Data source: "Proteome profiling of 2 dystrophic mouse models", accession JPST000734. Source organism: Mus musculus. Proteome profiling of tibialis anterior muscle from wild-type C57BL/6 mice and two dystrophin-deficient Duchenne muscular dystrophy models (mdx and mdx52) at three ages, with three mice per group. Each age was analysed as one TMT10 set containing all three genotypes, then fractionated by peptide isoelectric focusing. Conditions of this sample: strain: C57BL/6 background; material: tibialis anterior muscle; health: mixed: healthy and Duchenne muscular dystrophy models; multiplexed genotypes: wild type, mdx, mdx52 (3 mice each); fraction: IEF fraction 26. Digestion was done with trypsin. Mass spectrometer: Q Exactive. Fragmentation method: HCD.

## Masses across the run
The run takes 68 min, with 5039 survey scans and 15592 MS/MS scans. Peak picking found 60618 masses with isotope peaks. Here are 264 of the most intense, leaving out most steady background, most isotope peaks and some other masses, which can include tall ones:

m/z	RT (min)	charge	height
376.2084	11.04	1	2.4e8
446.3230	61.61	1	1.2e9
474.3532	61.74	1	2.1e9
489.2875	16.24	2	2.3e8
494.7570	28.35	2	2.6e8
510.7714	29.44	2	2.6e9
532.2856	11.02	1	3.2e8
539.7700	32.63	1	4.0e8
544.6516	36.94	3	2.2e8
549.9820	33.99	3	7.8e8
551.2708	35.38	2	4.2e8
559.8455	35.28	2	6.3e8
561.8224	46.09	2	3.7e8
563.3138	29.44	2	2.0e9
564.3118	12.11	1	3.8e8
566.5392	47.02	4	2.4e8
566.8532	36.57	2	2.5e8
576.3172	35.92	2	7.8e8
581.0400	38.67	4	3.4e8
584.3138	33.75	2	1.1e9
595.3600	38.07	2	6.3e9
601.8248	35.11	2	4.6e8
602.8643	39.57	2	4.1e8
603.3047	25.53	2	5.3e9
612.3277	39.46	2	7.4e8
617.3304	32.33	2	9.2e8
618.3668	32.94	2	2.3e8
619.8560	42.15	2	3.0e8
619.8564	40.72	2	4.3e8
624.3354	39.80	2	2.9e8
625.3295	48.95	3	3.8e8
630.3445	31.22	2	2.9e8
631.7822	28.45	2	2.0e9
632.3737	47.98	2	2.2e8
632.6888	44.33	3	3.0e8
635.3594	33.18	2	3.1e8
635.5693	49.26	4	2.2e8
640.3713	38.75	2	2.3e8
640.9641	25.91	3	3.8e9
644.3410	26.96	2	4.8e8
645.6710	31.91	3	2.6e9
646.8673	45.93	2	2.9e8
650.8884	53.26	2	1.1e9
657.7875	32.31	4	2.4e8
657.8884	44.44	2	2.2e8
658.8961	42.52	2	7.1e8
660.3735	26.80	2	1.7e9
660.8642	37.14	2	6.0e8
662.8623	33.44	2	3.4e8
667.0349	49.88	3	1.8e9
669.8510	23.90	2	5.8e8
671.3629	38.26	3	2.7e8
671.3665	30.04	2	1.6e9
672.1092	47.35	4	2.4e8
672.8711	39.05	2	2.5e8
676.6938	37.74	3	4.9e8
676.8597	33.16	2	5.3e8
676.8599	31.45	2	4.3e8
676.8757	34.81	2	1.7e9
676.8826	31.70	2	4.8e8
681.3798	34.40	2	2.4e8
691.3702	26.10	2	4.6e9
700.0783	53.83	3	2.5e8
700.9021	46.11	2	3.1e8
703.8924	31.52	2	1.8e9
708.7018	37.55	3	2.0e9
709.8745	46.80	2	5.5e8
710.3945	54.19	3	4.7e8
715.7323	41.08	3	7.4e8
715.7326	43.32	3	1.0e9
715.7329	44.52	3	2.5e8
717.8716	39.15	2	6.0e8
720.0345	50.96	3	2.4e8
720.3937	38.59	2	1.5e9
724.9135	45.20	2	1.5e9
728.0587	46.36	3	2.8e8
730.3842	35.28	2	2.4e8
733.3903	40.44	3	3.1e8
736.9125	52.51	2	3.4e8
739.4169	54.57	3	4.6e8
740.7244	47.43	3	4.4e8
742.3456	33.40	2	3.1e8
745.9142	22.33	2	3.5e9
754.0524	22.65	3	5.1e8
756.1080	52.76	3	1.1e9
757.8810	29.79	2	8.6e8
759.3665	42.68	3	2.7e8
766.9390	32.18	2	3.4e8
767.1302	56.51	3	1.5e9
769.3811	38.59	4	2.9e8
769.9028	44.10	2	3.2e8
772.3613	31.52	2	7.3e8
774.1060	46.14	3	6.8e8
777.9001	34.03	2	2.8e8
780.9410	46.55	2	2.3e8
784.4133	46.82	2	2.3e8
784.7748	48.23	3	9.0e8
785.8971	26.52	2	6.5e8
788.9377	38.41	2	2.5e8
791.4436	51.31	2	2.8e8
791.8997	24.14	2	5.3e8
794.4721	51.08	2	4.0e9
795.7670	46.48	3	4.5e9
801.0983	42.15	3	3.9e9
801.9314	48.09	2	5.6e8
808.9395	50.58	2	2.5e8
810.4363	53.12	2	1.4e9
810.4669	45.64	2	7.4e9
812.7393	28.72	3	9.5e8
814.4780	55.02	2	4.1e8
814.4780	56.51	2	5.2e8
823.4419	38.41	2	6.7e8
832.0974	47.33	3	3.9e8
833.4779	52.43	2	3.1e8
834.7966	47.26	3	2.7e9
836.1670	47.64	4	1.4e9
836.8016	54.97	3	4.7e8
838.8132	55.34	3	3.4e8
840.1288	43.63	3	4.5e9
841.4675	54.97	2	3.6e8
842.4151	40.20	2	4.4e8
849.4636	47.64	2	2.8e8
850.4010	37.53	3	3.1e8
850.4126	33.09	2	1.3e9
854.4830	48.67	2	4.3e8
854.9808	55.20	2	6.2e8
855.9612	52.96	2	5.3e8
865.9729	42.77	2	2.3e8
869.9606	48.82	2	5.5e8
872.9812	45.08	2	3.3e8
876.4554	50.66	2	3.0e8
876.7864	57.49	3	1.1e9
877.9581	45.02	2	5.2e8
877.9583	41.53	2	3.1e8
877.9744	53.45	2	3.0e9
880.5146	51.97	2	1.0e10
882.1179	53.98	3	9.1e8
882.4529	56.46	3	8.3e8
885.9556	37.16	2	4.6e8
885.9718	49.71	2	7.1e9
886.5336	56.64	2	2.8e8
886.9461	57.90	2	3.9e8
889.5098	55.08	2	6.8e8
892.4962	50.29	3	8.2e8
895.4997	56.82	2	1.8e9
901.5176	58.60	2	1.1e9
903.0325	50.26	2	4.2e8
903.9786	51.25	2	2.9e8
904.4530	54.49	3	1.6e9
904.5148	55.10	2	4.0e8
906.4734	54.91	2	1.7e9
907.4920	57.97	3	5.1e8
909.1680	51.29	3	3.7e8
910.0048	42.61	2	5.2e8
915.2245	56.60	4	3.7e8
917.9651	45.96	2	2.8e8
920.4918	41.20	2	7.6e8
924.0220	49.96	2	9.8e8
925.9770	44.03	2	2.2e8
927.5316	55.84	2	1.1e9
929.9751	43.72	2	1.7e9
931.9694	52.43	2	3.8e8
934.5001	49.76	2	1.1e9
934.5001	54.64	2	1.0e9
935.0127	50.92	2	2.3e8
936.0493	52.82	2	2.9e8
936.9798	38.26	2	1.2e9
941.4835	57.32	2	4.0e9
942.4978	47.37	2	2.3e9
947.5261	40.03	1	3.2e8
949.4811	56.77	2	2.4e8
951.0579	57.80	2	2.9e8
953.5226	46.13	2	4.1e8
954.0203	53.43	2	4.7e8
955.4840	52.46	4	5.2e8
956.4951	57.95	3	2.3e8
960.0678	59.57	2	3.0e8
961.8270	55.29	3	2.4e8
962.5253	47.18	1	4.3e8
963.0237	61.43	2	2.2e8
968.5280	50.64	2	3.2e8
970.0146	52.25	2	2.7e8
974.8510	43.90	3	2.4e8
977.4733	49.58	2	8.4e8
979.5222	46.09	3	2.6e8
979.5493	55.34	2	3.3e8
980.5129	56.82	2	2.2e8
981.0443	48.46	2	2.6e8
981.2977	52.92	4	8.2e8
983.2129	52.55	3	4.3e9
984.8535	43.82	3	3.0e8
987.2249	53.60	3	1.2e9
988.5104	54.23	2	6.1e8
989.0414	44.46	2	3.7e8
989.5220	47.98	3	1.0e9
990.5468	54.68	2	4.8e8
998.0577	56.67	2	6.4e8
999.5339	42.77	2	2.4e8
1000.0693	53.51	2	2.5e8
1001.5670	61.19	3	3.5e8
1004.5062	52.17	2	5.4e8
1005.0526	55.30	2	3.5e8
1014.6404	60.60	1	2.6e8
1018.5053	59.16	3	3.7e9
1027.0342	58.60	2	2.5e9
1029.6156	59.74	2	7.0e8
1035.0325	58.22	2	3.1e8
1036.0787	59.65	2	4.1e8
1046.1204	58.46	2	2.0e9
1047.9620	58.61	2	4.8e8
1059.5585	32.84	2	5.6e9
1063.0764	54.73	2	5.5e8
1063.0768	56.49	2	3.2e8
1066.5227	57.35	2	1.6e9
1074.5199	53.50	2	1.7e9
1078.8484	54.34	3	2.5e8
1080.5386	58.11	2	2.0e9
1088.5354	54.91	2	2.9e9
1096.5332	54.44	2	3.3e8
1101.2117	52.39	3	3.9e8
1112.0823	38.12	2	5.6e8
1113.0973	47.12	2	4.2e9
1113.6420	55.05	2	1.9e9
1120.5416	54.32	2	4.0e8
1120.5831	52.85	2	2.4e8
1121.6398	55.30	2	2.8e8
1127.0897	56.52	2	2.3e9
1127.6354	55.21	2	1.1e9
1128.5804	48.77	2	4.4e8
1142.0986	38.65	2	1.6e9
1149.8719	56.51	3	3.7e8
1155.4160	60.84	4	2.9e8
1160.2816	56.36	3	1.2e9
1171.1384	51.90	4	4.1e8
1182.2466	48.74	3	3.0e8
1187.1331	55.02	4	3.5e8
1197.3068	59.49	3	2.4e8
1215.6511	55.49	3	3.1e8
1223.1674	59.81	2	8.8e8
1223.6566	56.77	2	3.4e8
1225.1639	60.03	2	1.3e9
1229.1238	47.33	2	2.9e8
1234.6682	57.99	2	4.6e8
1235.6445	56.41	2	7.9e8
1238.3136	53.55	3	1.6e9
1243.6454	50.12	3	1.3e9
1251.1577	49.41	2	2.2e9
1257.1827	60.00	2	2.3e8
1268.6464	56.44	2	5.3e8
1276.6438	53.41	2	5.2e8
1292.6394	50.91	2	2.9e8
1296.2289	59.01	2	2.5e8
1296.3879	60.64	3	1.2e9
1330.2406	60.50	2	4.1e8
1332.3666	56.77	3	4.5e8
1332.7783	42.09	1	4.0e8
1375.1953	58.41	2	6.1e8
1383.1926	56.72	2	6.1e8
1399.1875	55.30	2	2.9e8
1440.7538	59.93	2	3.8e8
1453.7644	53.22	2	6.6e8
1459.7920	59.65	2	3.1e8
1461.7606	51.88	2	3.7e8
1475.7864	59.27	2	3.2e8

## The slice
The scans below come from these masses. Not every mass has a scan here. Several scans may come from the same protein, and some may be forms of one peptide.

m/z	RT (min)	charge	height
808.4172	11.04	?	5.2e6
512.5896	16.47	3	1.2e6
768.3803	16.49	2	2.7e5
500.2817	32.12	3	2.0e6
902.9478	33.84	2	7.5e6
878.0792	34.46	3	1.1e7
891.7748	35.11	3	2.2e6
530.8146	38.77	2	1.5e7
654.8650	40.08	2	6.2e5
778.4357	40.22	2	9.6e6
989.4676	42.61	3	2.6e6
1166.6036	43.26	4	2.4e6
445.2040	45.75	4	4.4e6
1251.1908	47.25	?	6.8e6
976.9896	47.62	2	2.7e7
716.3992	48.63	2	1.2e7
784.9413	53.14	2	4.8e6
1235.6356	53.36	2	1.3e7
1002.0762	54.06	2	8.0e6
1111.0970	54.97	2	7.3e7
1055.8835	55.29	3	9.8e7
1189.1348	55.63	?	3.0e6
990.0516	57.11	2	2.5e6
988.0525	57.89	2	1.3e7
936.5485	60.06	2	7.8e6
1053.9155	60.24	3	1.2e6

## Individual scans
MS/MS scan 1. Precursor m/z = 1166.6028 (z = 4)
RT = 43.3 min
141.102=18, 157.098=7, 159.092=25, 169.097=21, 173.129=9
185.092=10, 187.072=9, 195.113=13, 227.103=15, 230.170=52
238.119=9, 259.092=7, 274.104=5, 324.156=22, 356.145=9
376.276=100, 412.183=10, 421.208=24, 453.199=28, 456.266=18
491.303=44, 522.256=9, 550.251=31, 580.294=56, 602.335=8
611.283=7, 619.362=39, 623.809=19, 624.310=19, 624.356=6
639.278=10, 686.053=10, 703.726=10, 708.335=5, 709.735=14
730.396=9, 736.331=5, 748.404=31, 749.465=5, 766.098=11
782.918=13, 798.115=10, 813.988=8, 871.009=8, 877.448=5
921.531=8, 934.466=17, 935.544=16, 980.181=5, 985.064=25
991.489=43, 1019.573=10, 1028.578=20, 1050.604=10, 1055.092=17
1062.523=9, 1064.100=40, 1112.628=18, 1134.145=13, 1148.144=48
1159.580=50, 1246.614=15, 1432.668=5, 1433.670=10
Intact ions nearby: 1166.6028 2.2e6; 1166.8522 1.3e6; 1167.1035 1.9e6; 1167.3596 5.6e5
Leading candidate: (+229.16)-PEPTK(+229.16)K(+229.16)EENEVSAPAPPPEEWSLGESPAGGEEQDK(+229.16) picked at isotope +1
Confidence in the match: very high
From: Myosin-binding protein C, slow-type (Mybpc1, A0A571BEN1)
Assigned peaks: int. AP-CO (141.102) | int. SP-CO (157.098) | imm(W) (159.092) | int. AP (169.097) | int. SP (185.092) | int. GE (187.072) | int. PP (195.113) | int. EP (227.103) | intact tag (230.170) | int. EE (259.092) | int. GES (274.104) | int. PPE (324.156) | int. PEE (356.145) | y1 (376.276) | int. PAGGE (412.183) | int. PPPE (421.208) | int. PPEE (453.199) | b2 (456.266) | y2 (491.303) | int. PPPEE (550.251) | y9^2 (580.294) | y3-NH3 (602.335) | y3 (619.362) | y10^2 (623.809) | y10^2 13C (624.310) | int. PPEEW (639.278) | b12^3 (686.053) | y12-NH3^2 (708.335) | b13^3 (709.735) | y4-H2O (730.396) | int. PPPEEW (736.331) | y4 (748.404) | b7^2 (749.465) | b16^3 (798.115) | b8^2 (813.988) | b9^2 (871.009) | y5 (877.448) | y6 (934.466) | b11^2 (985.064) | y7 (991.489) | b12-H2O^2 (1019.573) | b12^2 (1028.578) | b13-H2O^2 (1055.092) | y8 (1062.523) | b13^2 (1064.100) | b14^2 (1112.628) | b15^2 (1148.144) | y9 (1159.580) | y10 (1246.614) | y12 (1432.668) | y12 13C (1433.670)

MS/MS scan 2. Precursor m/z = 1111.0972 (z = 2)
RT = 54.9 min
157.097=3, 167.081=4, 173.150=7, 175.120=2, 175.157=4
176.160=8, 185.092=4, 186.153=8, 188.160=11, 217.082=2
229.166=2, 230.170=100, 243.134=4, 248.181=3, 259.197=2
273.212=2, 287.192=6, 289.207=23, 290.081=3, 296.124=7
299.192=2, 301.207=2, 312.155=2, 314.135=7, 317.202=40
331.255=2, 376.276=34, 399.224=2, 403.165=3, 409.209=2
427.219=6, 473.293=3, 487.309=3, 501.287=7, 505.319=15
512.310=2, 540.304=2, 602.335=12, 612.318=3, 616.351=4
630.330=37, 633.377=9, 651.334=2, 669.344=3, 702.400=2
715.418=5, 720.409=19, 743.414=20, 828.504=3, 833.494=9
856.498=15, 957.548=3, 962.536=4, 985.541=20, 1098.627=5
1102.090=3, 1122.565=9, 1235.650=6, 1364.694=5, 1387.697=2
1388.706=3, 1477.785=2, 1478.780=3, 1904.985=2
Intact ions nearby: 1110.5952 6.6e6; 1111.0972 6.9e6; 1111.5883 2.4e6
Leading candidate: (+229.16)-SPSELLEIC(+57.02)ELSQEK(+229.16) picked at isotope +1
Confidence in the match: very high
From: N-lysine methyltransferase SMYD2 (Smyd2, Q8R5A0)
Assigned peaks: int. PS-CO (157.097) | int. PS-H2O (167.081) | int. PS (185.092) | int. SE (217.082) | intact tag (230.170) | int. EL (243.134) | a1 (289.207) | int. C(+57.02)E (290.081) | int. PSE-H2O (296.124) | int. PSE (314.135) | b1 (317.202) | y1 (376.276) | int. EIC(+57.02) (403.165) | int. PSEL (427.219) | a3 (473.293) | y2-H2O (487.309) | b3 (501.287) | y2 (505.319) | int. PSELL (540.304) | a4 (602.335) | b4-H2O (612.318) | y3-NH3 (616.351) | b4 (630.330) | y3 (633.377) | int. PSELLE (669.344) | y4-H2O (702.400) | a5 (715.418) | y4 (720.409) | b5 (743.414) | a6 (828.504) | y5 (833.494) | b6 (856.498) | a7 (957.548) | y6 (962.536) | b7 (985.541) | b8 (1098.627) | parent-NH3^2 (1102.090) | y7 (1122.565) | y8 (1235.650) | y9 (1364.694) | b10 (1387.697) | b10 13C (1388.706) | y10 (1477.785) | y10 13C (1478.780)

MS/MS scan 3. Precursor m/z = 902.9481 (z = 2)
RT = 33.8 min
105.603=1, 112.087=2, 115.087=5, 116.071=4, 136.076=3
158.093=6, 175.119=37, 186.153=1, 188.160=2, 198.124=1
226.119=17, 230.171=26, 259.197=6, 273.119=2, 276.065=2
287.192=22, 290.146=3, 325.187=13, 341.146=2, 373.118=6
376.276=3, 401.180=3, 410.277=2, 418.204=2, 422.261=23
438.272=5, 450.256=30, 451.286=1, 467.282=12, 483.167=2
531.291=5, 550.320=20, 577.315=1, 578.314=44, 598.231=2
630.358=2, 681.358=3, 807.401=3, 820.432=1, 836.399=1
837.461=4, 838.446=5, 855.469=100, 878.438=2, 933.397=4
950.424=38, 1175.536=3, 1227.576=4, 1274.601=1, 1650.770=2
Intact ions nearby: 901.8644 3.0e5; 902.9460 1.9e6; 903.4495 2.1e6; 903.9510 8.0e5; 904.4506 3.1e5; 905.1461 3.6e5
Leading candidate: (+229.16)-GYQPC(+57.02)DPQVIQDR
Confidence in the match: very high
From: Spectrin beta chain, erythrocytic (Sptb, P15508)
Assigned peaks: imm(R-NH3) (112.087) | imm(Y) (136.076) | y1-NH3 (158.093) | y1 (175.119) | int. QP-CO (198.124) | int. QP (226.119) | intact tag (230.171) | a1 (259.197) | y2-NH3 (273.119) | int. C(+57.02)D (276.065) | b1 (287.192) | y2 (290.146) | int. PQV (325.187) | int. DPQ (341.146) | int. PC(+57.02)D (373.118) | y3-NH3 (401.180) | y3 (418.204) | a2 (422.261) | int. PQVI (438.272) | b2 (450.256) | y4 (531.291) | a3 (550.320) | b3 (578.314) | int. PC(+57.02)DPQ (598.231) | y5 (630.358) | int. PQVIQD (681.358) | y7-H2O (837.461) | y7-NH3 (838.446) | y7 (855.469) | b6-NH3 (933.397) | b6 (950.424) | b8 (1175.536) | y10 (1227.576) | b9 (1274.601)

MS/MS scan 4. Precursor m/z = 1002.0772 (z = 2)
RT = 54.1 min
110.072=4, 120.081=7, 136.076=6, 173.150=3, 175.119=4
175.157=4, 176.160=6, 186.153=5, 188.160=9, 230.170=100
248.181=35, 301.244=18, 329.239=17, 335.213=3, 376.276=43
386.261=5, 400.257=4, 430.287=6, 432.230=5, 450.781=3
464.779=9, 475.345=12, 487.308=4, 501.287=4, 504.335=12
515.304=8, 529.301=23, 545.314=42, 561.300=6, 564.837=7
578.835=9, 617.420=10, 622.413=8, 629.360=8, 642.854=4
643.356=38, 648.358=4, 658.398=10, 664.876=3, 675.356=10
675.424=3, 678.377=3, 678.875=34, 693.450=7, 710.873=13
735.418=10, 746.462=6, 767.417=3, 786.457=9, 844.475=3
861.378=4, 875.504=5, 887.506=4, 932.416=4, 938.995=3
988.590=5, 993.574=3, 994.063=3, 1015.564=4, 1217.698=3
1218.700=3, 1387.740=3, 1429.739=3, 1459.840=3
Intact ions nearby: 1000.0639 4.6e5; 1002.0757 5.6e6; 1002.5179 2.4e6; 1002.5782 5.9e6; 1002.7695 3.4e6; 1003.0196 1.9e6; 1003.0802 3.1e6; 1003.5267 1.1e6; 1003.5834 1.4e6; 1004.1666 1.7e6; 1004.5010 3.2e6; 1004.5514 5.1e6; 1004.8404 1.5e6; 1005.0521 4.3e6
Leading candidate: (+229.16)-VTDLQTQLEELQK(+229.16)
Confidence in the match: very high
From: Golgin subfamily A member 4 (Golga4, Q91VW5)
Assigned peaks: intact tag (230.170) | a1 (301.244) | b1 (329.239) | y1 (376.276) | b2 (430.287) | y2-NH3 (487.308) | y2 (504.335) | b3 (545.314) | y3 (617.420) | b4 (658.398) | y4 (746.462) | b5 (786.457) | y5 (875.504) | b6 (887.506) | y6 (988.590) | b7 (1015.564) | y8 (1217.698) | y8 13C (1218.700)

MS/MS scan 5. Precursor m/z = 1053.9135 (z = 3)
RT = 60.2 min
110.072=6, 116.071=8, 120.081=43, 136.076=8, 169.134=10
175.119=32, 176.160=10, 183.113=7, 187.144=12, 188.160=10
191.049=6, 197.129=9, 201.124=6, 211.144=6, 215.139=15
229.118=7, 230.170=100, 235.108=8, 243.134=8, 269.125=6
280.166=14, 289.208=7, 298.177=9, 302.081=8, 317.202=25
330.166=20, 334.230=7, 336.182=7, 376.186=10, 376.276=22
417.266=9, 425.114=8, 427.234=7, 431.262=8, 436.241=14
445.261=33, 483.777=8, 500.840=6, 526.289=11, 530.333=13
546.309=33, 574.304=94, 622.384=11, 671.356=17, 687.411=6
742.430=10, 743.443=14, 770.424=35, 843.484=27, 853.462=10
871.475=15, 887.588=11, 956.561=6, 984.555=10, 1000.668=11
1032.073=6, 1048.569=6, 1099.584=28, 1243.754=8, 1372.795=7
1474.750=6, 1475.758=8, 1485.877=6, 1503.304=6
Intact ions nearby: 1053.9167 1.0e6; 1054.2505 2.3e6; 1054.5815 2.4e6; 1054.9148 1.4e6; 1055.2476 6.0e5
Leading candidate: (+229.16)-SQEPVTLDFLDAELENEIK(+229.16)VE(+14.02)IR
Confidence in the match: high
From: Voltage-dependent calcium channel subunit alpha-2/delta-1 (Cacna2d1, O08532)
Assigned peaks: imm(F) (120.081) | int. PV-CO (169.134) | y1 (175.119) | int. VT-H2O (183.113) | int. TL-CO (187.144) | int. PV (197.129) | int. VT (201.124) | int. TL (215.139) | int. LD (229.118) | intact tag (230.170) | int. EL (243.134) | int. PVT-H2O (280.166) | a1 (289.208) | int. PVT (298.177) | b1 (317.202) | int. TLD (330.166) | int. LDF (376.186) | a2 (417.266) | y3 (431.262) | b2 (445.261) | y6^2 (500.840) | int. PVTLD (526.289) | y4 (530.333) | a3 (546.309) | b3 (574.304) | y8^2 (622.384) | b4 (671.356) | a5 (742.430) | y10^2 (743.443) | b5 (770.424) | y12^2 (843.484) | b6-H2O (853.462) | b6 (871.475) | y5 (887.588) | a7 (956.561) | b7 (984.555) | y6 (1000.668) | b8 (1099.584) | y8 (1243.754) | y9 (1372.795) | b11 (1474.750) | b11 13C (1475.758) | y10 (1485.877)

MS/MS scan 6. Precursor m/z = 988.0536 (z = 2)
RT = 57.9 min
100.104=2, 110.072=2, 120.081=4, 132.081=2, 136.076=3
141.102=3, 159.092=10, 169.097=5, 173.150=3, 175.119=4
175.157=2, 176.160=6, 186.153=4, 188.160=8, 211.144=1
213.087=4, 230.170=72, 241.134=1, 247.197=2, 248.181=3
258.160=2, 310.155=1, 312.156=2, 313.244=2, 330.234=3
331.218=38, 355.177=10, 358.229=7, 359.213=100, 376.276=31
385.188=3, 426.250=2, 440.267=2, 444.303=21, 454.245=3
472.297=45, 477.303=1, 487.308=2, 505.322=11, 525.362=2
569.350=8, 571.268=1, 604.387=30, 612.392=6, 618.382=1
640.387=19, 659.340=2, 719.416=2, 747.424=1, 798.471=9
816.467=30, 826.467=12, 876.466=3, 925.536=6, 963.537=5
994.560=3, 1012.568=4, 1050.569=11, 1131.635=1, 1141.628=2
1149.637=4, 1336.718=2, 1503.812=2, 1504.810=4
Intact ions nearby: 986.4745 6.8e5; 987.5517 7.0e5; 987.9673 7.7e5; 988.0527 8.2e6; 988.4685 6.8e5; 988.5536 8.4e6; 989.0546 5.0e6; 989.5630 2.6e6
Leading candidate: (+229.16)-ELPAWVSFPDVEK(+229.16)
Confidence in the match: very high
From: Extended synaptotagmin-1 (Esyt1, Q3U7R1)
Assigned peaks: imm(F) (120.081) | int. PA-CO (141.102) | imm(W) (159.092) | int. PA (169.097) | int. LP (211.144) | int. PD (213.087) | intact tag (230.170) | int. PDV (312.156) | a1 (331.218) | int. PAW (355.177) | b1 (359.213) | y1 (376.276) | a2 (444.303) | int. PAWV (454.245) | b2 (472.297) | y2-H2O (487.308) | y2 (505.322) | b3 (569.350) | y3 (604.387) | a4 (612.392) | b4 (640.387) | y4 (719.416) | a5 (798.471) | y5 (816.467) | b5 (826.467) | b6 (925.536) | y6 (963.537) | b7-H2O (994.560) | b7 (1012.568) | y7 (1050.569) | y8-H2O (1131.635) | b8-H2O (1141.628) | y8 (1149.637) | y11 (1503.812) | y11 13C (1504.810)

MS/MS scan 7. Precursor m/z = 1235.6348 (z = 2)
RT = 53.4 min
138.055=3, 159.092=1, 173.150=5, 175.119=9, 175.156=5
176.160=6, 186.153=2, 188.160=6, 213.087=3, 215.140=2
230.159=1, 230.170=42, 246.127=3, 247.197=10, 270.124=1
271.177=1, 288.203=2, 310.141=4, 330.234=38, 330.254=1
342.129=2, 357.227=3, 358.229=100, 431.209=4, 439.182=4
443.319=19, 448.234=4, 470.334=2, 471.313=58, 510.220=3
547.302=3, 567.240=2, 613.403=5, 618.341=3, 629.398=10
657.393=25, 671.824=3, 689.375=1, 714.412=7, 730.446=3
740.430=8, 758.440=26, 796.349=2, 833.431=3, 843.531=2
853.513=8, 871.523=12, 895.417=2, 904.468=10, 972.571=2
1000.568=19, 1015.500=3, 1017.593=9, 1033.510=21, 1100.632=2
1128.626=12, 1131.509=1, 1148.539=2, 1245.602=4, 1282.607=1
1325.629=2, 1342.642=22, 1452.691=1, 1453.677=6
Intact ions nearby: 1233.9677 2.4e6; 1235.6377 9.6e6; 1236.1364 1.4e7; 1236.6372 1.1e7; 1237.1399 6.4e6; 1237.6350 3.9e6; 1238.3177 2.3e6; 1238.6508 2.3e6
Leading candidate: (+229.16)-QIWTLEQPPDEAGSAAVC(+57.02)LR
Confidence in the match: very high
From: Fascin (Fscn1, Q61553)
Assigned peaks: imm(W) (159.092) | y1 (175.119) | int. PD (213.087) | int. TL (215.140) | intact tag (230.170) | y2-NH3 (271.177) | y2 (288.203) | int. PPD (310.141) | a1 (330.234) | int. PDE (342.129) | b1 (358.229) | y3-NH3 (431.209) | int. PPDE (439.182) | a2 (443.319) | y3 (448.234) | b2 (471.313) | int. PPDEA (510.220) | y4 (547.302) | int. PPDEAG (567.240) | y5 (618.341) | a3 (629.398) | b3 (657.393) | y13^2 (671.824) | y6 (689.375) | a4 (730.446) | b4-H2O (740.430) | b4 (758.440) | y8 (833.431) | a5 (843.531) | b5-H2O (853.513) | b5 (871.523) | y9 (904.468) | a6 (972.571) | b6 (1000.568) | y10-H2O (1015.500) | y10 (1033.510) | a7 (1100.632) | b7 (1128.626) | y11-NH3 (1131.509) | y11 (1148.539) | y12 (1245.602) | y13 (1342.642) | y14-H2O (1452.691) | y14-NH3 (1453.677)

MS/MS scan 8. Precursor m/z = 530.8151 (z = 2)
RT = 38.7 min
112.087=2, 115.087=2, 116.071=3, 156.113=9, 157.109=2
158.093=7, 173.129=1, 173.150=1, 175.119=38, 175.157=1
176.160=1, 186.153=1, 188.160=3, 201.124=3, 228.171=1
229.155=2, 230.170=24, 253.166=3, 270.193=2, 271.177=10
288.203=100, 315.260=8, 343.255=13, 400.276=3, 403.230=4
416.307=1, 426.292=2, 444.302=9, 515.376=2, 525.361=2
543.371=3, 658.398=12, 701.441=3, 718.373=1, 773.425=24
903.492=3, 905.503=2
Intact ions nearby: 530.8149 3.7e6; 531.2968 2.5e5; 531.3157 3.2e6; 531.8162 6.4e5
Leading candidate: (+229.16)-LTVDDIR
Confidence in the match: very high
From: Glucose-6-phosphate 1-dehydrogenase X (G6pdx, Q00612)
Assigned peaks: imm(R-NH3) (112.087) | y1-H2O (157.109) | y1-NH3 (158.093) | int. TV-CO (173.129) | y1 (175.119) | int. TV (201.124) | intact tag (230.170) | y2-H2O (270.193) | y2-NH3 (271.177) | y2 (288.203) | a1 (315.260) | b1 (343.255) | y3 (403.230) | a2 (416.307) | b2-H2O (426.292) | b2 (444.302) | a3 (515.376) | b3-H2O (525.361) | b3 (543.371) | b4 (658.398) | y6 (718.373) | b5 (773.425)

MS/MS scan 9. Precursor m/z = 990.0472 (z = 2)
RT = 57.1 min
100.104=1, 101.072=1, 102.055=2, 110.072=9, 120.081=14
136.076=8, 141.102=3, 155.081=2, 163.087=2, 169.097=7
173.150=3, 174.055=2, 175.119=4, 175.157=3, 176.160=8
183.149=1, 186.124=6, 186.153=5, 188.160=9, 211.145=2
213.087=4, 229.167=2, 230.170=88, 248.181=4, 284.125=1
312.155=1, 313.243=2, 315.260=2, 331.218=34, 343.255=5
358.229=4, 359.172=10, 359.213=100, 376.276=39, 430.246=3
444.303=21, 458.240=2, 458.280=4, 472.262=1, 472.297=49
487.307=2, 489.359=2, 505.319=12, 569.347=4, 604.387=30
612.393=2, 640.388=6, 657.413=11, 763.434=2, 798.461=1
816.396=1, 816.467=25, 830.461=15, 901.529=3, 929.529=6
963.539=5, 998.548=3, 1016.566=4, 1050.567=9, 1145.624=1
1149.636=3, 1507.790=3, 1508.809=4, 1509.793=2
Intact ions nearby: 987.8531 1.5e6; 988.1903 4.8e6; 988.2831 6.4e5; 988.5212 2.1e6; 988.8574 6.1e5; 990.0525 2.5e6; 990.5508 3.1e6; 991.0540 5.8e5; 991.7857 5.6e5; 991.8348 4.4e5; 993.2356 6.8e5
Relative to scan 6, this peptide measures about 3.99 Da heavier. The peaks in common include scan 6's b4, y1, y2, y3, y5, y6, y7 and y8. Moved by the same mass: that scan's b5 to 830.461, b6 to 929.529, b7 to 1016.566, y11 to 1507.790.
Leading candidate: (+229.16)-ELPAW(+3.99)VSFPDVEK(+229.16)
Confidence in the match: high
From: Extended synaptotagmin-1 (Esyt1, Q3U7R1)
Assigned peaks: imm(E) (102.055) | imm(F) (120.081) | int. PA-CO (141.102) | int. PA (169.097) | int. LP-CO (183.149) | int. LP (211.145) | int. PD (213.087) | intact tag (230.170) | int. PDV (312.155) | a1 (331.218) | int. PAW(+3.99) (359.172) | b1 (359.213) | y1 (376.276) | a2 (444.303) | int. PAW(+3.99)V (458.240) | b2 (472.297) | y2-H2O (487.307) | y2 (505.319) | b3 (569.347) | y3 (604.387) | a4 (612.393) | b4 (640.388) | y5-H2O (798.461) | y5 (816.467) | b5 (830.461) | a6 (901.529) | b6 (929.529) | y6 (963.539) | b7-H2O (998.548) | b7 (1016.566) | y7 (1050.567) | b8-H2O (1145.624) | y8 (1149.636) | y11 (1507.790)

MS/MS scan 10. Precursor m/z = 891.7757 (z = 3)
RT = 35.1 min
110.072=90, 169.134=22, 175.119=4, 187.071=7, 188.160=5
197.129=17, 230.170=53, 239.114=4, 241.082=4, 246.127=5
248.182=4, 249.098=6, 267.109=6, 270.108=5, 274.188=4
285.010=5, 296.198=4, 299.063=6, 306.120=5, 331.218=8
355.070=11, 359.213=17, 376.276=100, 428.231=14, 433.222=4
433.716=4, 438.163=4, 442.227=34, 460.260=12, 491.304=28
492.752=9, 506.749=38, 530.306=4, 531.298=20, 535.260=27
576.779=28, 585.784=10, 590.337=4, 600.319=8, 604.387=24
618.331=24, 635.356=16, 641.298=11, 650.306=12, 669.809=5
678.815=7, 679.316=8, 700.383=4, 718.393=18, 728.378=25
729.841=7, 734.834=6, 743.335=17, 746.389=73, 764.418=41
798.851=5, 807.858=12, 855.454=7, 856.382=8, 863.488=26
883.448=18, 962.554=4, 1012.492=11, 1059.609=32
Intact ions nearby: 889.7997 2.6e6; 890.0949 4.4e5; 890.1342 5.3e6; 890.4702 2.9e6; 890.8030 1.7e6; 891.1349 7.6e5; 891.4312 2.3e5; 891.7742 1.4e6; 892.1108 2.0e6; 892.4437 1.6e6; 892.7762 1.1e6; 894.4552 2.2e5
Leading candidate: (+229.16)-ETASQHEGTEGEEPVVC(+57.02)LDK(+229.16)
Confidence in the match: very high
From: Sickle tail protein (Skt, A2AQ25)
Assigned peaks: imm(H) (110.072) | int. PV-CO (169.134) | int. EG (187.071) | int. PV (197.129) | intact tag (230.170) | int. HE-CO (239.114) | int. HE-H2O (249.098) | int. HE (267.109) | int. PVV (296.198) | a1 (331.218) | b1 (359.213) | y1 (376.276) | b6-H2O^2 (433.222) | b6-NH3^2 (433.716) | b6^2 (442.227) | b2 (460.260) | y2 (491.304) | b7^2 (506.749) | y7^2 (530.306) | b3 (531.298) | b8^2 (535.260) | b9-H2O^2 (576.779) | b9^2 (585.784) | a4 (590.337) | b4-H2O (600.319) | y3 (604.387) | b4 (618.331) | b10-H2O^2 (641.298) | b10^2 (650.306) | b11-H2O^2 (669.809) | b11^2 (678.815) | b11^2 13C (679.316) | a5 (718.393) | b5-H2O (728.378) | b12^2 (743.335) | b5 (746.389) | y4 (764.418) | b13-H2O^2 (798.851) | b13^2 (807.858) | a6 (855.454) | b14^2 (856.382) | y5 (863.488) | b6 (883.448) | y6 (962.554) | b7 (1012.492) | y7 (1059.609)

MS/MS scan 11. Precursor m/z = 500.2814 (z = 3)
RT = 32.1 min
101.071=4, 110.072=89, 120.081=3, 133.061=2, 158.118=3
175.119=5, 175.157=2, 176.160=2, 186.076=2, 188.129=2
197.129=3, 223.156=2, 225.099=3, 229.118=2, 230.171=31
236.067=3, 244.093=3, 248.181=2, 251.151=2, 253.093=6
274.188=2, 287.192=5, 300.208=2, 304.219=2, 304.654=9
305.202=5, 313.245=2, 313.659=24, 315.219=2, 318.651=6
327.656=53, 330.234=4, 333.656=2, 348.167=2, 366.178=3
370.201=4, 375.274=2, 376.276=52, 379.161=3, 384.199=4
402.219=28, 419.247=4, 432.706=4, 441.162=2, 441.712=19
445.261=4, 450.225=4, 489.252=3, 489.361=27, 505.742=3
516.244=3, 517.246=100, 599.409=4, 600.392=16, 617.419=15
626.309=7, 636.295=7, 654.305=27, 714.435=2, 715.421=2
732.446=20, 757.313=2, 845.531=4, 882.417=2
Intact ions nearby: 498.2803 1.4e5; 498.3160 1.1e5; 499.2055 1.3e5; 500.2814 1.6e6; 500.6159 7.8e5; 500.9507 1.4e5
Leading candidate: (+229.16)-GN(+0.98)DHLDQLK(+229.16)
Confidence in the match: very high
From: Mitogen-activated protein kinase 12 (Mapk12, O08911)
Assigned peaks: imm(Q) (101.071) | imm(H) (110.072) | int. HL-CO (223.156) | int. DH-CO (225.099) | int. LD (229.118) | intact tag (230.171) | int. DQ (244.093) | int. HL (251.151) | int. DH (253.093) | b1 (287.192) | b4-H2O^2 (318.651) | b4^2 (327.656) | int. DHL (366.178) | y1 (376.276) | b5^2 (384.199) | b2 (402.219) | b6-H2O^2 (432.706) | b6^2 (441.712) | a3 (489.252) | y2 (489.361) | b7^2 (505.742) | b3 (517.246) | y3-H2O (599.409) | y3-NH3 (600.392) | y3 (617.419) | a4 (626.309) | b4-H2O (636.295) | b4 (654.305) | y4-H2O (714.435) | y4-NH3 (715.421) | y4 (732.446) | y5 (845.531) | b6 (882.417)

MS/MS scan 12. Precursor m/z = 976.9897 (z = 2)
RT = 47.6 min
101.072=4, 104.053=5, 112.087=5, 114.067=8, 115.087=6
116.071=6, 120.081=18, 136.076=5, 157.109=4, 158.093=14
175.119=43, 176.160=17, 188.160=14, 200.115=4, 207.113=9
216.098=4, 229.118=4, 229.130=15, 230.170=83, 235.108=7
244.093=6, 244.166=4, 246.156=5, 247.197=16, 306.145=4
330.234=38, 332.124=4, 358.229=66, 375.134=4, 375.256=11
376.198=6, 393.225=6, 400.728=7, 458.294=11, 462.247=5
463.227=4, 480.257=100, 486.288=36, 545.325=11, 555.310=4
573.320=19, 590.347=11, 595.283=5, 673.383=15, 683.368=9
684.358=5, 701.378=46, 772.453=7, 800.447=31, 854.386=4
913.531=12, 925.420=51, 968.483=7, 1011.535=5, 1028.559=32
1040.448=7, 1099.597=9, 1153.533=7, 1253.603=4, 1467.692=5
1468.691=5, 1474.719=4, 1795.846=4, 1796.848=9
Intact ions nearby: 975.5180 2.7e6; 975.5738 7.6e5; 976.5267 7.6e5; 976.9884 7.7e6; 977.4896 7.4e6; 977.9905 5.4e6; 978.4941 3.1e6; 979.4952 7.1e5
Leading candidate: (+229.16)-QQSQVLDAMQDSFAR
Confidence in the match: very high
From: Clusterin (Clu, Q06890)
Assigned peaks: imm(Q) (101.072) | imm(M) (104.053) | imm(R-NH3) (112.087) | imm(F) (120.081) | y1-H2O (157.109) | y1-NH3 (158.093) | y1 (175.119) | int. SF-CO (207.113) | int. QS (216.098) | int. LD (229.118) | y2-NH3 (229.130) | intact tag (230.170) | int. SF (235.108) | int. QD (244.093) | y2 (246.156) | int. SFA (306.145) | a1 (330.234) | b1 (358.229) | int. MQD (375.134) | y3-NH3 (376.198) | y3 (393.225) | a2 (458.294) | y4-H2O (462.247) | y4-NH3 (463.227) | y4 (480.257) | b2 (486.288) | a3 (545.325) | b3-H2O (555.310) | b3 (573.320) | y5 (595.283) | a4 (673.383) | b4-H2O (683.368) | b4-NH3 (684.358) | b4 (701.378) | a5 (772.453) | b5 (800.447) | y7 (854.386) | b6 (913.531) | y8 (925.420) | parent-NH3^2 (968.483) | b7-NH3 (1011.535) | b7 (1028.559) | y9 (1040.448) | b8 (1099.597) | y10 (1153.533) | y13 (1467.692) | y13 13C (1468.691)

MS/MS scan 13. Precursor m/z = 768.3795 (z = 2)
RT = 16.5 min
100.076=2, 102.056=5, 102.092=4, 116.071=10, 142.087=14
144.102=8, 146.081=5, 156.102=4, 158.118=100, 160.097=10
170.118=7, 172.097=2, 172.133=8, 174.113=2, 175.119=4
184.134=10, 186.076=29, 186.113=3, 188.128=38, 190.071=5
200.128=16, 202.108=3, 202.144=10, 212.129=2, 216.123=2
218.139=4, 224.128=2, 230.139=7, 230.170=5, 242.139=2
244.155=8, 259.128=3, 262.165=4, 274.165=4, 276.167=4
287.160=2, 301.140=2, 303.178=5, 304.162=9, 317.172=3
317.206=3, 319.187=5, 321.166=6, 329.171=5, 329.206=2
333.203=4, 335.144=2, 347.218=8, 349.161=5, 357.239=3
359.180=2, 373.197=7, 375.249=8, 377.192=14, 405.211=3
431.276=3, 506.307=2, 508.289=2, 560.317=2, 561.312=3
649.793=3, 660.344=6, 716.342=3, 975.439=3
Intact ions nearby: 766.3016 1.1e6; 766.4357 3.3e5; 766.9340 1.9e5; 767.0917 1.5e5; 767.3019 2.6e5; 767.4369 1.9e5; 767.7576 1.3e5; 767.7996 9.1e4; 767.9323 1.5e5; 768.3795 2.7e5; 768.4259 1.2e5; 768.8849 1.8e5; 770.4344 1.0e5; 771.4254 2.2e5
Leading candidate: (+229.16)-SVEDAEDRETR
Confidence in the match: high
From: Signal peptide peptidase-like 2A (Sppl2a, Q9JJF9)
Assigned peaks: imm(E) (102.056) | y1 (175.119) | intact tag (230.170) | y2 (276.167) | b1 (317.206) | y3 (405.211) | y4 (561.312) | b4 (660.344) | b7 (975.439)

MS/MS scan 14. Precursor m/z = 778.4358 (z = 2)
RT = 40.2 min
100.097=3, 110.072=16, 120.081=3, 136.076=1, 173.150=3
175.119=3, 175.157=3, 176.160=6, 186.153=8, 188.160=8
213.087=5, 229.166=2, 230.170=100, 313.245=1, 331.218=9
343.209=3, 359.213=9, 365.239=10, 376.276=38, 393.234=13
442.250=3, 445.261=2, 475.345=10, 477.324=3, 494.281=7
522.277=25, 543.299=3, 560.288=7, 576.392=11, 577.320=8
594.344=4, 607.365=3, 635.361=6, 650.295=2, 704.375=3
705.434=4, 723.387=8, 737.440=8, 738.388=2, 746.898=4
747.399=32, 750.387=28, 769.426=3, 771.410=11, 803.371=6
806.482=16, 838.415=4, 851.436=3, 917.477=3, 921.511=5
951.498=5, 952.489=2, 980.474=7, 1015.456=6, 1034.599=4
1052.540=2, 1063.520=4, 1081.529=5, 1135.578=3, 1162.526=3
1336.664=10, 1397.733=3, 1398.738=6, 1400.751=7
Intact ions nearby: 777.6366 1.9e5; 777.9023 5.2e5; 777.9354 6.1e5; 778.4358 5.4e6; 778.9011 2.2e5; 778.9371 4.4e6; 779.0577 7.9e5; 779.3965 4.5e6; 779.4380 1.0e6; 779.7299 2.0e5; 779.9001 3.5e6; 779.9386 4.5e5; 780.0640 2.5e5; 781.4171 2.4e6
Leading candidate: (+229.16)-YELDTETVK(+229.16)
Confidence in the match: very high
From: Myocilin (Myoc, O70624)
Assigned peaks: imm(Y) (136.076) | intact tag (230.170) | a1 (365.239) | y1 (376.276) | b1 (393.234) | y2 (475.345) | a2 (494.281) | b2 (522.277) | y3 (576.392) | a3 (607.365) | b3 (635.361) | y4 (705.434) | b4 (750.387) | parent-H2O^2 (769.426) | y5 (806.482) | b5 (851.436) | y6 (921.511) | a6 (952.489) | b6 (980.474) | y7 (1034.599) | b7-H2O (1063.520) | b7 (1081.529)

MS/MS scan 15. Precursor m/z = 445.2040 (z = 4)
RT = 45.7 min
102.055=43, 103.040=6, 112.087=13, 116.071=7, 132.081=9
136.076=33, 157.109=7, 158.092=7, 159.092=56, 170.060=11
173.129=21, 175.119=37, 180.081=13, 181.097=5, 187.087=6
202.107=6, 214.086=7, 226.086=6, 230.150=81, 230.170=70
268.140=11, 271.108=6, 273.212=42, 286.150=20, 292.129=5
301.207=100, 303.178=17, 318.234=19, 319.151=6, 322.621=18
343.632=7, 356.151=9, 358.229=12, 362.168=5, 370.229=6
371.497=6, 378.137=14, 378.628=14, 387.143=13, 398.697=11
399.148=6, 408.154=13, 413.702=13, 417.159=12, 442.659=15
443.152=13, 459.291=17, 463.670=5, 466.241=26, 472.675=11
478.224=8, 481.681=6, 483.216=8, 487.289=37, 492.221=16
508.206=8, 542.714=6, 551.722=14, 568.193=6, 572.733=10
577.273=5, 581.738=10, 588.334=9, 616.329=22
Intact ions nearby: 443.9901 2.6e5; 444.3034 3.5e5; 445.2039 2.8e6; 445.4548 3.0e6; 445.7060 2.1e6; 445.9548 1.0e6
Leading candidate: (+229.16)-AWESLEEAEYQR and a calcium ion in place of two protons (+37.947 Da), position not fixed by the fragments
Confidence in the match: high
From: Spectrin beta chain, erythrocytic (Sptb, P15508)
Assigned peaks: imm(E) (102.055) | imm(R-NH3) (112.087) | imm(Y) (136.076) | y1-H2O (157.109) | y1-NH3 (158.092) | imm(W) (159.092) | y1 (175.119) | intact tag (230.170) | a1 (273.212) | y2-NH3 (286.150) | int. YQ (292.129) | b1 (301.207) | y2 (303.178) | y6-H2O^2 (408.154) | y6^2 (417.159) | a2 (459.291) | y3 (466.241) | y7-H2O^2 (472.675) | y7^2 (481.681) | b2 (487.289) | y9-H2O^2 (572.733) | y4-H2O (577.273) | y9^2 (581.738) | a3 (588.334) | b3 (616.329)

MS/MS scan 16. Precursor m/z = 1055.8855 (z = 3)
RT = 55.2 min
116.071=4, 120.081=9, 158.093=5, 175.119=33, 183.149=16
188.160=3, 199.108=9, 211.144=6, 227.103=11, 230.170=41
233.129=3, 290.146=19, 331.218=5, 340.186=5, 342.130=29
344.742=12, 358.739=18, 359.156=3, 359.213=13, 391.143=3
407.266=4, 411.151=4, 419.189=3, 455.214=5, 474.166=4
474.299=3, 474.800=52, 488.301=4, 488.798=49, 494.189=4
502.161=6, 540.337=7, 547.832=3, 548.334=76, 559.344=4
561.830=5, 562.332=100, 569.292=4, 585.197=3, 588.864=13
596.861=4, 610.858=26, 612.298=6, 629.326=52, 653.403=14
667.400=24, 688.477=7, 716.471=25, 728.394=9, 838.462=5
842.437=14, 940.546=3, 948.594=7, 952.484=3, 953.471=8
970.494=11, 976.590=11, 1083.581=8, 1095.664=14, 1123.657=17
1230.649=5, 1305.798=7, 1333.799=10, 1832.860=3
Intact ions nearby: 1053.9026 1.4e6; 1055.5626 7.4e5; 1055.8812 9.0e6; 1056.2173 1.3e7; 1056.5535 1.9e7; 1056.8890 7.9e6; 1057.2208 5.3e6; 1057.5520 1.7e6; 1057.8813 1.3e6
Leading candidate: (+229.16)-EK(+229.16)PYFPIPEDC(+57.02)TFIQNVPLEDR
Confidence in the match: very high
From: Heterogeneous nuclear ribonucleoprotein U (Hnrnpu, Q8VEK3)
Assigned peaks: imm(F) (120.081) | y1-NH3 (158.093) | y1 (175.119) | int. PI-CO (183.149) | int. PE-CO (199.108) | int. PI (211.144) | int. PE (227.103) | intact tag (230.170) | y2 (290.146) | a1 (331.218) | int. IPE (340.186) | int. PED (342.130) | b2^2 (358.739) | b1 (359.213) | b3^2 (407.266) | y3 (419.189) | int. IPED (455.214) | b4^2 (488.798) | int. PEDC(+57.02) (502.161) | b5^2 (562.332) | b6^2 (610.858) | y5-NH3 (612.298) | y5 (629.326) | b7^2 (667.400) | a2 (688.477) | b2 (716.471) | y6 (728.394) | y7 (842.437) | a4 (948.594) | y8-H2O (952.484) | y8-NH3 (953.471) | y8 (970.494) | b4 (976.590) | y9 (1083.581) | a5 (1095.664) | b5 (1123.657) | y10 (1230.649) | a7 (1305.798) | b7 (1333.799) | y15 (1832.860)

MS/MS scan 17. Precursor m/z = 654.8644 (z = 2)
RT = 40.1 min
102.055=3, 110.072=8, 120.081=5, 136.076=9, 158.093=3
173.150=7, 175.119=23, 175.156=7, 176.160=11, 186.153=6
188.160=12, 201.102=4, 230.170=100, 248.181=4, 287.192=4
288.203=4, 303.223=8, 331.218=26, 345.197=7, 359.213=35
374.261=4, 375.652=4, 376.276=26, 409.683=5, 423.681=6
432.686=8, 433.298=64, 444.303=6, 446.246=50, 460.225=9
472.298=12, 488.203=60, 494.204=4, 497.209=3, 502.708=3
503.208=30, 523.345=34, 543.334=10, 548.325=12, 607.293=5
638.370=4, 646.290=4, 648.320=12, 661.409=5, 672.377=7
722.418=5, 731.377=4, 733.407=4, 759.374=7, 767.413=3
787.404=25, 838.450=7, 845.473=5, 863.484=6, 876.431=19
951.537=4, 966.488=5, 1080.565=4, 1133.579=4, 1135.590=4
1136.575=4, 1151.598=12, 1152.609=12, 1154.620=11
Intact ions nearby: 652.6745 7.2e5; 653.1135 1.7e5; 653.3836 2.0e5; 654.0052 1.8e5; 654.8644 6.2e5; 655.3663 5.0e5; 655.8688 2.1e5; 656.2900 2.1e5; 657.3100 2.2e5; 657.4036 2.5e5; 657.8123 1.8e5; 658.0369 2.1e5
Leading candidate: (+229.16)-TDW(+15.99)LDGK(+229.16)
Confidence in the match: high
From: Peptidyl-prolyl cis-trans isomerase F, mitochondrial (Ppif, Q99KR7) (or a close relative)
Assigned peaks: intact tag (230.170) | a1 (303.223) | b1 (331.218) | y1 (376.276) | y2 (433.298) | b2 (446.246) | y3 (548.325) | b3 (648.320) | y4 (661.409) | y5-H2O (845.473) | y5 (863.484) | b5 (876.431)

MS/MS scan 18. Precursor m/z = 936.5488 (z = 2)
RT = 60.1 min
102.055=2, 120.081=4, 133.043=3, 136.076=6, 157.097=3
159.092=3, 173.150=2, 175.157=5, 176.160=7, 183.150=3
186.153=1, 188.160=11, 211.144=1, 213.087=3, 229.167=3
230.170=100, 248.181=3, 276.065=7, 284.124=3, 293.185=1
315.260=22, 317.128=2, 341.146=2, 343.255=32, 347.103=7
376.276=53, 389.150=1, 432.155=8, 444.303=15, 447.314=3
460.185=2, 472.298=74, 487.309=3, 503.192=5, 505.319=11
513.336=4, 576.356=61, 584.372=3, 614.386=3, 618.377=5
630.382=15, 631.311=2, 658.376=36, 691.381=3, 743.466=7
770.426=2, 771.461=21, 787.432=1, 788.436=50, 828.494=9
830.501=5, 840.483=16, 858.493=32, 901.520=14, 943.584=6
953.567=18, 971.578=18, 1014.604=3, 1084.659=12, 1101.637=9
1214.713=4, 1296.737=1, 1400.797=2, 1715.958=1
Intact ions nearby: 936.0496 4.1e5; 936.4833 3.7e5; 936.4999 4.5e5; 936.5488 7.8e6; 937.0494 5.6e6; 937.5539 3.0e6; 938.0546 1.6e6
Leading candidate: (+229.16)-LEWLSLLPDAEK(+229.16)
Confidence in the match: very high
From: Extended synaptotagmin-1 (Esyt1, Q3U7R1)
Assigned peaks: imm(E) (102.055) | imm(W) (159.092) | int. LP-CO (183.150) | int. LP (211.144) | int. PD (213.087) | intact tag (230.170) | int. PDA (284.124) | a1 (315.260) | b1 (343.255) | y1 (376.276) | a2 (444.303) | b2 (472.298) | y2-H2O (487.309) | y2 (505.319) | y3 (576.356) | a3 (630.382) | b3 (658.376) | y4 (691.381) | a4 (743.466) | y5-H2O (770.426) | b4 (771.461) | y5 (788.436) | a5 (830.501) | b5-H2O (840.483) | b5 (858.493) | y6 (901.520) | a6 (943.584) | b6-H2O (953.567) | b6 (971.578) | y7 (1014.604) | b7 (1084.659) | y8 (1101.637) | y9 (1214.713) | b9 (1296.737) | y10 (1400.797)

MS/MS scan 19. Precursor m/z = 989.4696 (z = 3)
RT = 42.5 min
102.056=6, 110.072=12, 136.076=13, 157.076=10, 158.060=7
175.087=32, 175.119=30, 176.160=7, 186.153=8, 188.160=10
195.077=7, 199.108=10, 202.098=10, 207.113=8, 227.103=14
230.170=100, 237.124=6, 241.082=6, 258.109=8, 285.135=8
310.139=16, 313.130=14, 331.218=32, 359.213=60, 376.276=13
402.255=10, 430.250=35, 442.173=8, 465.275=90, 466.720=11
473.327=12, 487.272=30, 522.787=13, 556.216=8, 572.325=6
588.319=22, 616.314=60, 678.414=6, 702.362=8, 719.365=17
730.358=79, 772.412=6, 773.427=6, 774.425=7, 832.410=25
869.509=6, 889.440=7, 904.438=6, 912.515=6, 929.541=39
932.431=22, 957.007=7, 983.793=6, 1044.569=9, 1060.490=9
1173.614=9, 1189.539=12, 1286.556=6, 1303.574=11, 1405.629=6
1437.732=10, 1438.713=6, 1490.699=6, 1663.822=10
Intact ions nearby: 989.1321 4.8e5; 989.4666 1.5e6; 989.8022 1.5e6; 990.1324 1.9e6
Leading candidate: (+229.16)-EAGENW(+15.99)QENPETYEDSFYK(+229.16)R
Confidence in the match: high
From: Voltage-dependent calcium channel subunit alpha-2/delta-1 (Cacna2d1, O08532)
Assigned peaks: imm(E) (102.056) | imm(Y) (136.076) | y1 (175.119) | int. PE-CO (199.108) | int. PE (227.103) | intact tag (230.170) | int. QE (258.109) | a1 (331.218) | b1 (359.213) | a2 (402.255) | b2 (430.250) | y5^2 (465.275) | b3 (487.272) | y6^2 (522.787) | a4 (588.319) | b4 (616.314) | y3-NH3 (678.414) | a5 (702.362) | y9^2 (719.365) | b5 (730.358) | y11^2 (832.410) | y12^2 (889.440) | a6 (904.438) | y5-NH3 (912.515) | y5 (929.541) | b6 (932.431) | parent-NH3^3 (983.793) | y6 (1044.569) | b7 (1060.490) | y7 (1173.614) | b8 (1189.539) | b9-NH3 (1286.556) | b9 (1303.574) | y9 (1437.732) | y11 (1663.822)

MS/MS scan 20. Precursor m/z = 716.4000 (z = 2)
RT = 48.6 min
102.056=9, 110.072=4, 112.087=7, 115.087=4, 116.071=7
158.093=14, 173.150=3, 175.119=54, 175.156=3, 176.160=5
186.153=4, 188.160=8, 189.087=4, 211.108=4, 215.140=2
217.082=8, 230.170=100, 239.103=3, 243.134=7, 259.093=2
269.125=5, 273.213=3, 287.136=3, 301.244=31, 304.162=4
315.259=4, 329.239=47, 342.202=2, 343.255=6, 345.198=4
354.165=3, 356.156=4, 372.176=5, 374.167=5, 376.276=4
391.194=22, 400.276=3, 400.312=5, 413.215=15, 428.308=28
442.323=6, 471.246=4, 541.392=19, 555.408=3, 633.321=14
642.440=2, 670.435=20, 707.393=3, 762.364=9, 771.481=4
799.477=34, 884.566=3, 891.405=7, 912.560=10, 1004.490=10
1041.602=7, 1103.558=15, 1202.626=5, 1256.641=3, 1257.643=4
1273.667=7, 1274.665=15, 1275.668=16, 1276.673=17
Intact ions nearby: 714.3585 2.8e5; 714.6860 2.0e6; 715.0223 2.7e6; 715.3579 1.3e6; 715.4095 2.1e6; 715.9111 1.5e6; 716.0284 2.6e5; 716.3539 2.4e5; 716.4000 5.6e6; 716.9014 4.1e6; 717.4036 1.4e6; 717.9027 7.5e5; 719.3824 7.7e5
Leading candidate: (+229.16)-VVLEELESER
Confidence in the match: very high
From: Pericentrin (Pcnt, P48725)
Assigned peaks: imm(E) (102.056) | imm(R-NH3) (112.087) | y1-NH3 (158.093) | y1 (175.119) | int. ES-CO (189.087) | int. LE-CO (215.140) | int. ES (217.082) | intact tag (230.170) | int. LE (243.134) | int. EE (259.093) | y2-NH3 (287.136) | a1 (301.244) | y2 (304.162) | b1 (329.239) | int. VLE (342.202) | int. LEE-H2O (354.165) | int. LEE (372.176) | y3-NH3 (374.167) | y3 (391.194) | a2 (400.312) | b2 (428.308) | int. VLEE (471.246) | b3 (541.392) | y5 (633.321) | a4 (642.440) | b4 (670.435) | parent-H2O^2 (707.393) | y6 (762.364) | a5 (771.481) | b5 (799.477) | a6 (884.566) | y7 (891.405) | b6 (912.560) | y8 (1004.490) | b7 (1041.602) | y9 (1103.558)

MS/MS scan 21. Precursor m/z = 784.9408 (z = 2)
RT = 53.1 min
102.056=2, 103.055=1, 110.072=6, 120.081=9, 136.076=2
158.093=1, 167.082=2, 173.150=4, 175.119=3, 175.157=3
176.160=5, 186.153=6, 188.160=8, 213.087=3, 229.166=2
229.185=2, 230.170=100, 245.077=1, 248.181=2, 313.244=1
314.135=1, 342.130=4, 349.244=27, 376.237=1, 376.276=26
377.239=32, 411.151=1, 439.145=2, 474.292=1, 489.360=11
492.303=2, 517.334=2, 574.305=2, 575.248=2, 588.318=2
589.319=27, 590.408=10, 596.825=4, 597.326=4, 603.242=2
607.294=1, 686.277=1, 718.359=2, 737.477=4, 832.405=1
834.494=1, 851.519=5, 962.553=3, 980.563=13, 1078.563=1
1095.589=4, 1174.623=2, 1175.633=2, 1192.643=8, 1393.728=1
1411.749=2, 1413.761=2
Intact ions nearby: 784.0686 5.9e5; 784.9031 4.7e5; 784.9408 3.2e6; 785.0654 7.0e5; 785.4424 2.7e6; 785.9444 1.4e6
Leading candidate: (+229.16)-FPDENFTLK(+229.16)
Confidence in the match: very high
From: Peptidyl-prolyl cis-trans isomerase F, mitochondrial (Ppif, Q99KR7)
Assigned peaks: imm(E) (102.056) | imm(F) (120.081) | int. PD (213.087) | intact tag (230.170) | int. DE (245.077) | int. PDE (342.130) | a1 (349.244) | y1 (376.276) | b1 (377.239) | b2 (474.292) | y2 (489.360) | b3 (589.319) | y3 (590.408) | y8^2 (596.825) | y8^2 13C (597.326) | int. PDENF (603.242) | b4 (718.359) | y4 (737.477) | b5 (832.405) | y5-NH3 (834.494) | y5 (851.519) | y6-H2O (962.553) | y6 (980.563) | y7-NH3 (1078.563) | y7 (1095.589) | y8-H2O (1174.623) | y8-H2O 13C (1175.633) | y8 (1192.643)

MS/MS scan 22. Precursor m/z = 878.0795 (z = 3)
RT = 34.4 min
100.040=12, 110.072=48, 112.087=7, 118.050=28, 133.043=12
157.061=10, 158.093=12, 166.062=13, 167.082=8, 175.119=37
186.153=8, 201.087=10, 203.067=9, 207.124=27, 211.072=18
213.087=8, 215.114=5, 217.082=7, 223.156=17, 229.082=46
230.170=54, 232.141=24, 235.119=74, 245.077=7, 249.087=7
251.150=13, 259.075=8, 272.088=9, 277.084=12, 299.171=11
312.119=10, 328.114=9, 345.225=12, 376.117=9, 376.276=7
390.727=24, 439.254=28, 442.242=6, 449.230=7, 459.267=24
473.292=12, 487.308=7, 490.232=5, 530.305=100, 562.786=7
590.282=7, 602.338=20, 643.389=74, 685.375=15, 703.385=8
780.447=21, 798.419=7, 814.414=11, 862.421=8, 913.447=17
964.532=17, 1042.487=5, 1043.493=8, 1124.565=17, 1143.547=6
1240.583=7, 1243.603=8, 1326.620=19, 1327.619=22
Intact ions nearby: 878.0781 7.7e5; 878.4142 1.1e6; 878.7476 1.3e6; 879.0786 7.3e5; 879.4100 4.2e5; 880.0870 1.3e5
Leading candidate: (+229.16)-QM(+15.99)EK(+100.02)DETVSDC(+57.02)SPHIANIGR
Confidence in the match: high
From: F-actin-capping protein subunit beta (Capzb, P47757)
Assigned peaks: imm(H) (110.072) | imm(R-NH3) (112.087) | imm(C(cam)) (133.043) | y1-NH3 (158.093) | y1 (175.119) | int. SD (203.067) | int. PH-CO (207.124) | y2-NH3 (215.114) | int. DE-CO (217.082) | int. HI-CO (223.156) | intact tag (230.170) | y2 (232.141) | int. PH (235.119) | int. DE (245.077) | int. HI (251.150) | int. M(+15.99)E-H2O (259.075) | int. M(+15.99)E (277.084) | int. IAN (299.171) | y3 (345.225) | y7^2 (390.727) | y8^2 (439.254) | y4-NH3 (442.242) | y4 (459.267) | y5 (530.305) | y10^2 (562.786) | y6 (643.389) | y7 (780.447) | b4-CH4SO (798.419) | b4 (862.421) | b5-CH4SO (913.447) | y9 (964.532) | b6-CH4SO (1042.487) | y10 (1124.565) | y12 (1326.620) | y12 13C (1327.619)

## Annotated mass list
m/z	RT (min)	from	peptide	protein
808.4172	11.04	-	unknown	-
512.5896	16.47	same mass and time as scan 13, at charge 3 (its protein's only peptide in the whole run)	(+229.16)-SVEDAEDRETR	Sppl2a (rests on one peptide)
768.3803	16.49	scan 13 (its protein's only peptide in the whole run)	(+229.16)-SVEDAEDRETR	Sppl2a (rests on one peptide)
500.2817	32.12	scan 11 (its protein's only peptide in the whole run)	(+229.16)-GN(+0.98)DHLDQLK(+229.16)	Mapk12 (rests on one peptide)
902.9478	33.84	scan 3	(+229.16)-GYQPC(+57.02)DPQVIQDR	Sptb
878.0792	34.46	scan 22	(+229.16)-QM(+15.99)EK(+100.02)DETVSDC(+57.02)SPHIANIGR	Capzb
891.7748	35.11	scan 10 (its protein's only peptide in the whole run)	(+229.16)-ETASQHEGTEGEEPVVC(+57.02)LDK(+229.16)	Skt (rests on one peptide)
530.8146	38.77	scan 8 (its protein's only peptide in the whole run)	(+229.16)-LTVDDIR	G6pdx (rests on one peptide)
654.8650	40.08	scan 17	(+229.16)-TDW(+15.99)LDGK(+229.16)	Ppif (or a close relative)
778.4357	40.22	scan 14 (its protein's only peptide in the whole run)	(+229.16)-YELDTETVK(+229.16)	Myoc (rests on one peptide)
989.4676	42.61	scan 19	(+229.16)-EAGENW(+15.99)QENPETYEDSFYK(+229.16)R	Cacna2d1
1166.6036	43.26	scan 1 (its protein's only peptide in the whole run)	(+229.16)-PEPTK(+229.16)K(+229.16)EENEVSAPAPPPEEWSLGESPAGGEEQDK(+229.16) picked at isotope +1	Mybpc1 (rests on one peptide)
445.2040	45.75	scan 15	(+229.16)-AWESLEEAEYQR plus a calcium ion in place of two protons (+37.947 Da), site not determined	Sptb
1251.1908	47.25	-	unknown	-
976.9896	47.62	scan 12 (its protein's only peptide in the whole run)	(+229.16)-QQSQVLDAMQDSFAR	Clu (rests on one peptide)
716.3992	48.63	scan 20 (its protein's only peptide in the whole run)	(+229.16)-VVLEELESER	Pcnt (rests on one peptide)
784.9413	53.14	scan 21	(+229.16)-FPDENFTLK(+229.16)	Ppif
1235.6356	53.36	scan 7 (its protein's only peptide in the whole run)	(+229.16)-QIWTLEQPPDEAGSAAVC(+57.02)LR	Fscn1 (rests on one peptide)
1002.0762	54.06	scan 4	(+229.16)-VTDLQTQLEELQK(+229.16)	Golga4
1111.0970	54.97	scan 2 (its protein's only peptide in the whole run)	(+229.16)-SPSELLEIC(+57.02)ELSQEK(+229.16) picked at isotope +1	Smyd2 (rests on one peptide)
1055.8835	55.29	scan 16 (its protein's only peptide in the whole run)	(+229.16)-EK(+229.16)PYFPIPEDC(+57.02)TFIQNVPLEDR	Hnrnpu (rests on one peptide)
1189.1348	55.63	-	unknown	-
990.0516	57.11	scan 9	(+229.16)-ELPAW(+3.99)VSFPDVEK(+229.16)	Esyt1
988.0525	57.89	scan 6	(+229.16)-ELPAWVSFPDVEK(+229.16)	Esyt1
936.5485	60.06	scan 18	(+229.16)-LEWLSLLPDAEK(+229.16)	Esyt1
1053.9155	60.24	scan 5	(+229.16)-SQEPVTLDFLDAELENEIK(+229.16)VE(+14.02)IR	Cacna2d1

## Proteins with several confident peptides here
- Scans 3 and 15: 2 peptides of Spectrin beta chain, erythrocytic (Sptb, P15508). These scans cover residues 395-406 and 591-603 of its 2128 residues.
- Scans 5 and 19: 2 peptides of Voltage-dependent calcium channel subunit alpha-2/delta-1 (Cacna2d1, O08532). These scans cover residues 553-575 and 747-766 of its 1103 residues.
- Scans 6, 9 and 18: 2 peptides of Extended synaptotagmin-1 (Esyt1, Q3U7R1). These scans cover residues 116-128 and 436-447 of its 1092 residues.
- Scans 17 and 21: 2 peptides of Peptidyl-prolyl cis-trans isomerase F, mitochondrial (Ppif, Q99KR7). These scans cover residues 124-132 and 160-166 of its 206 residues. 1 of the peptides could also come from a close relative.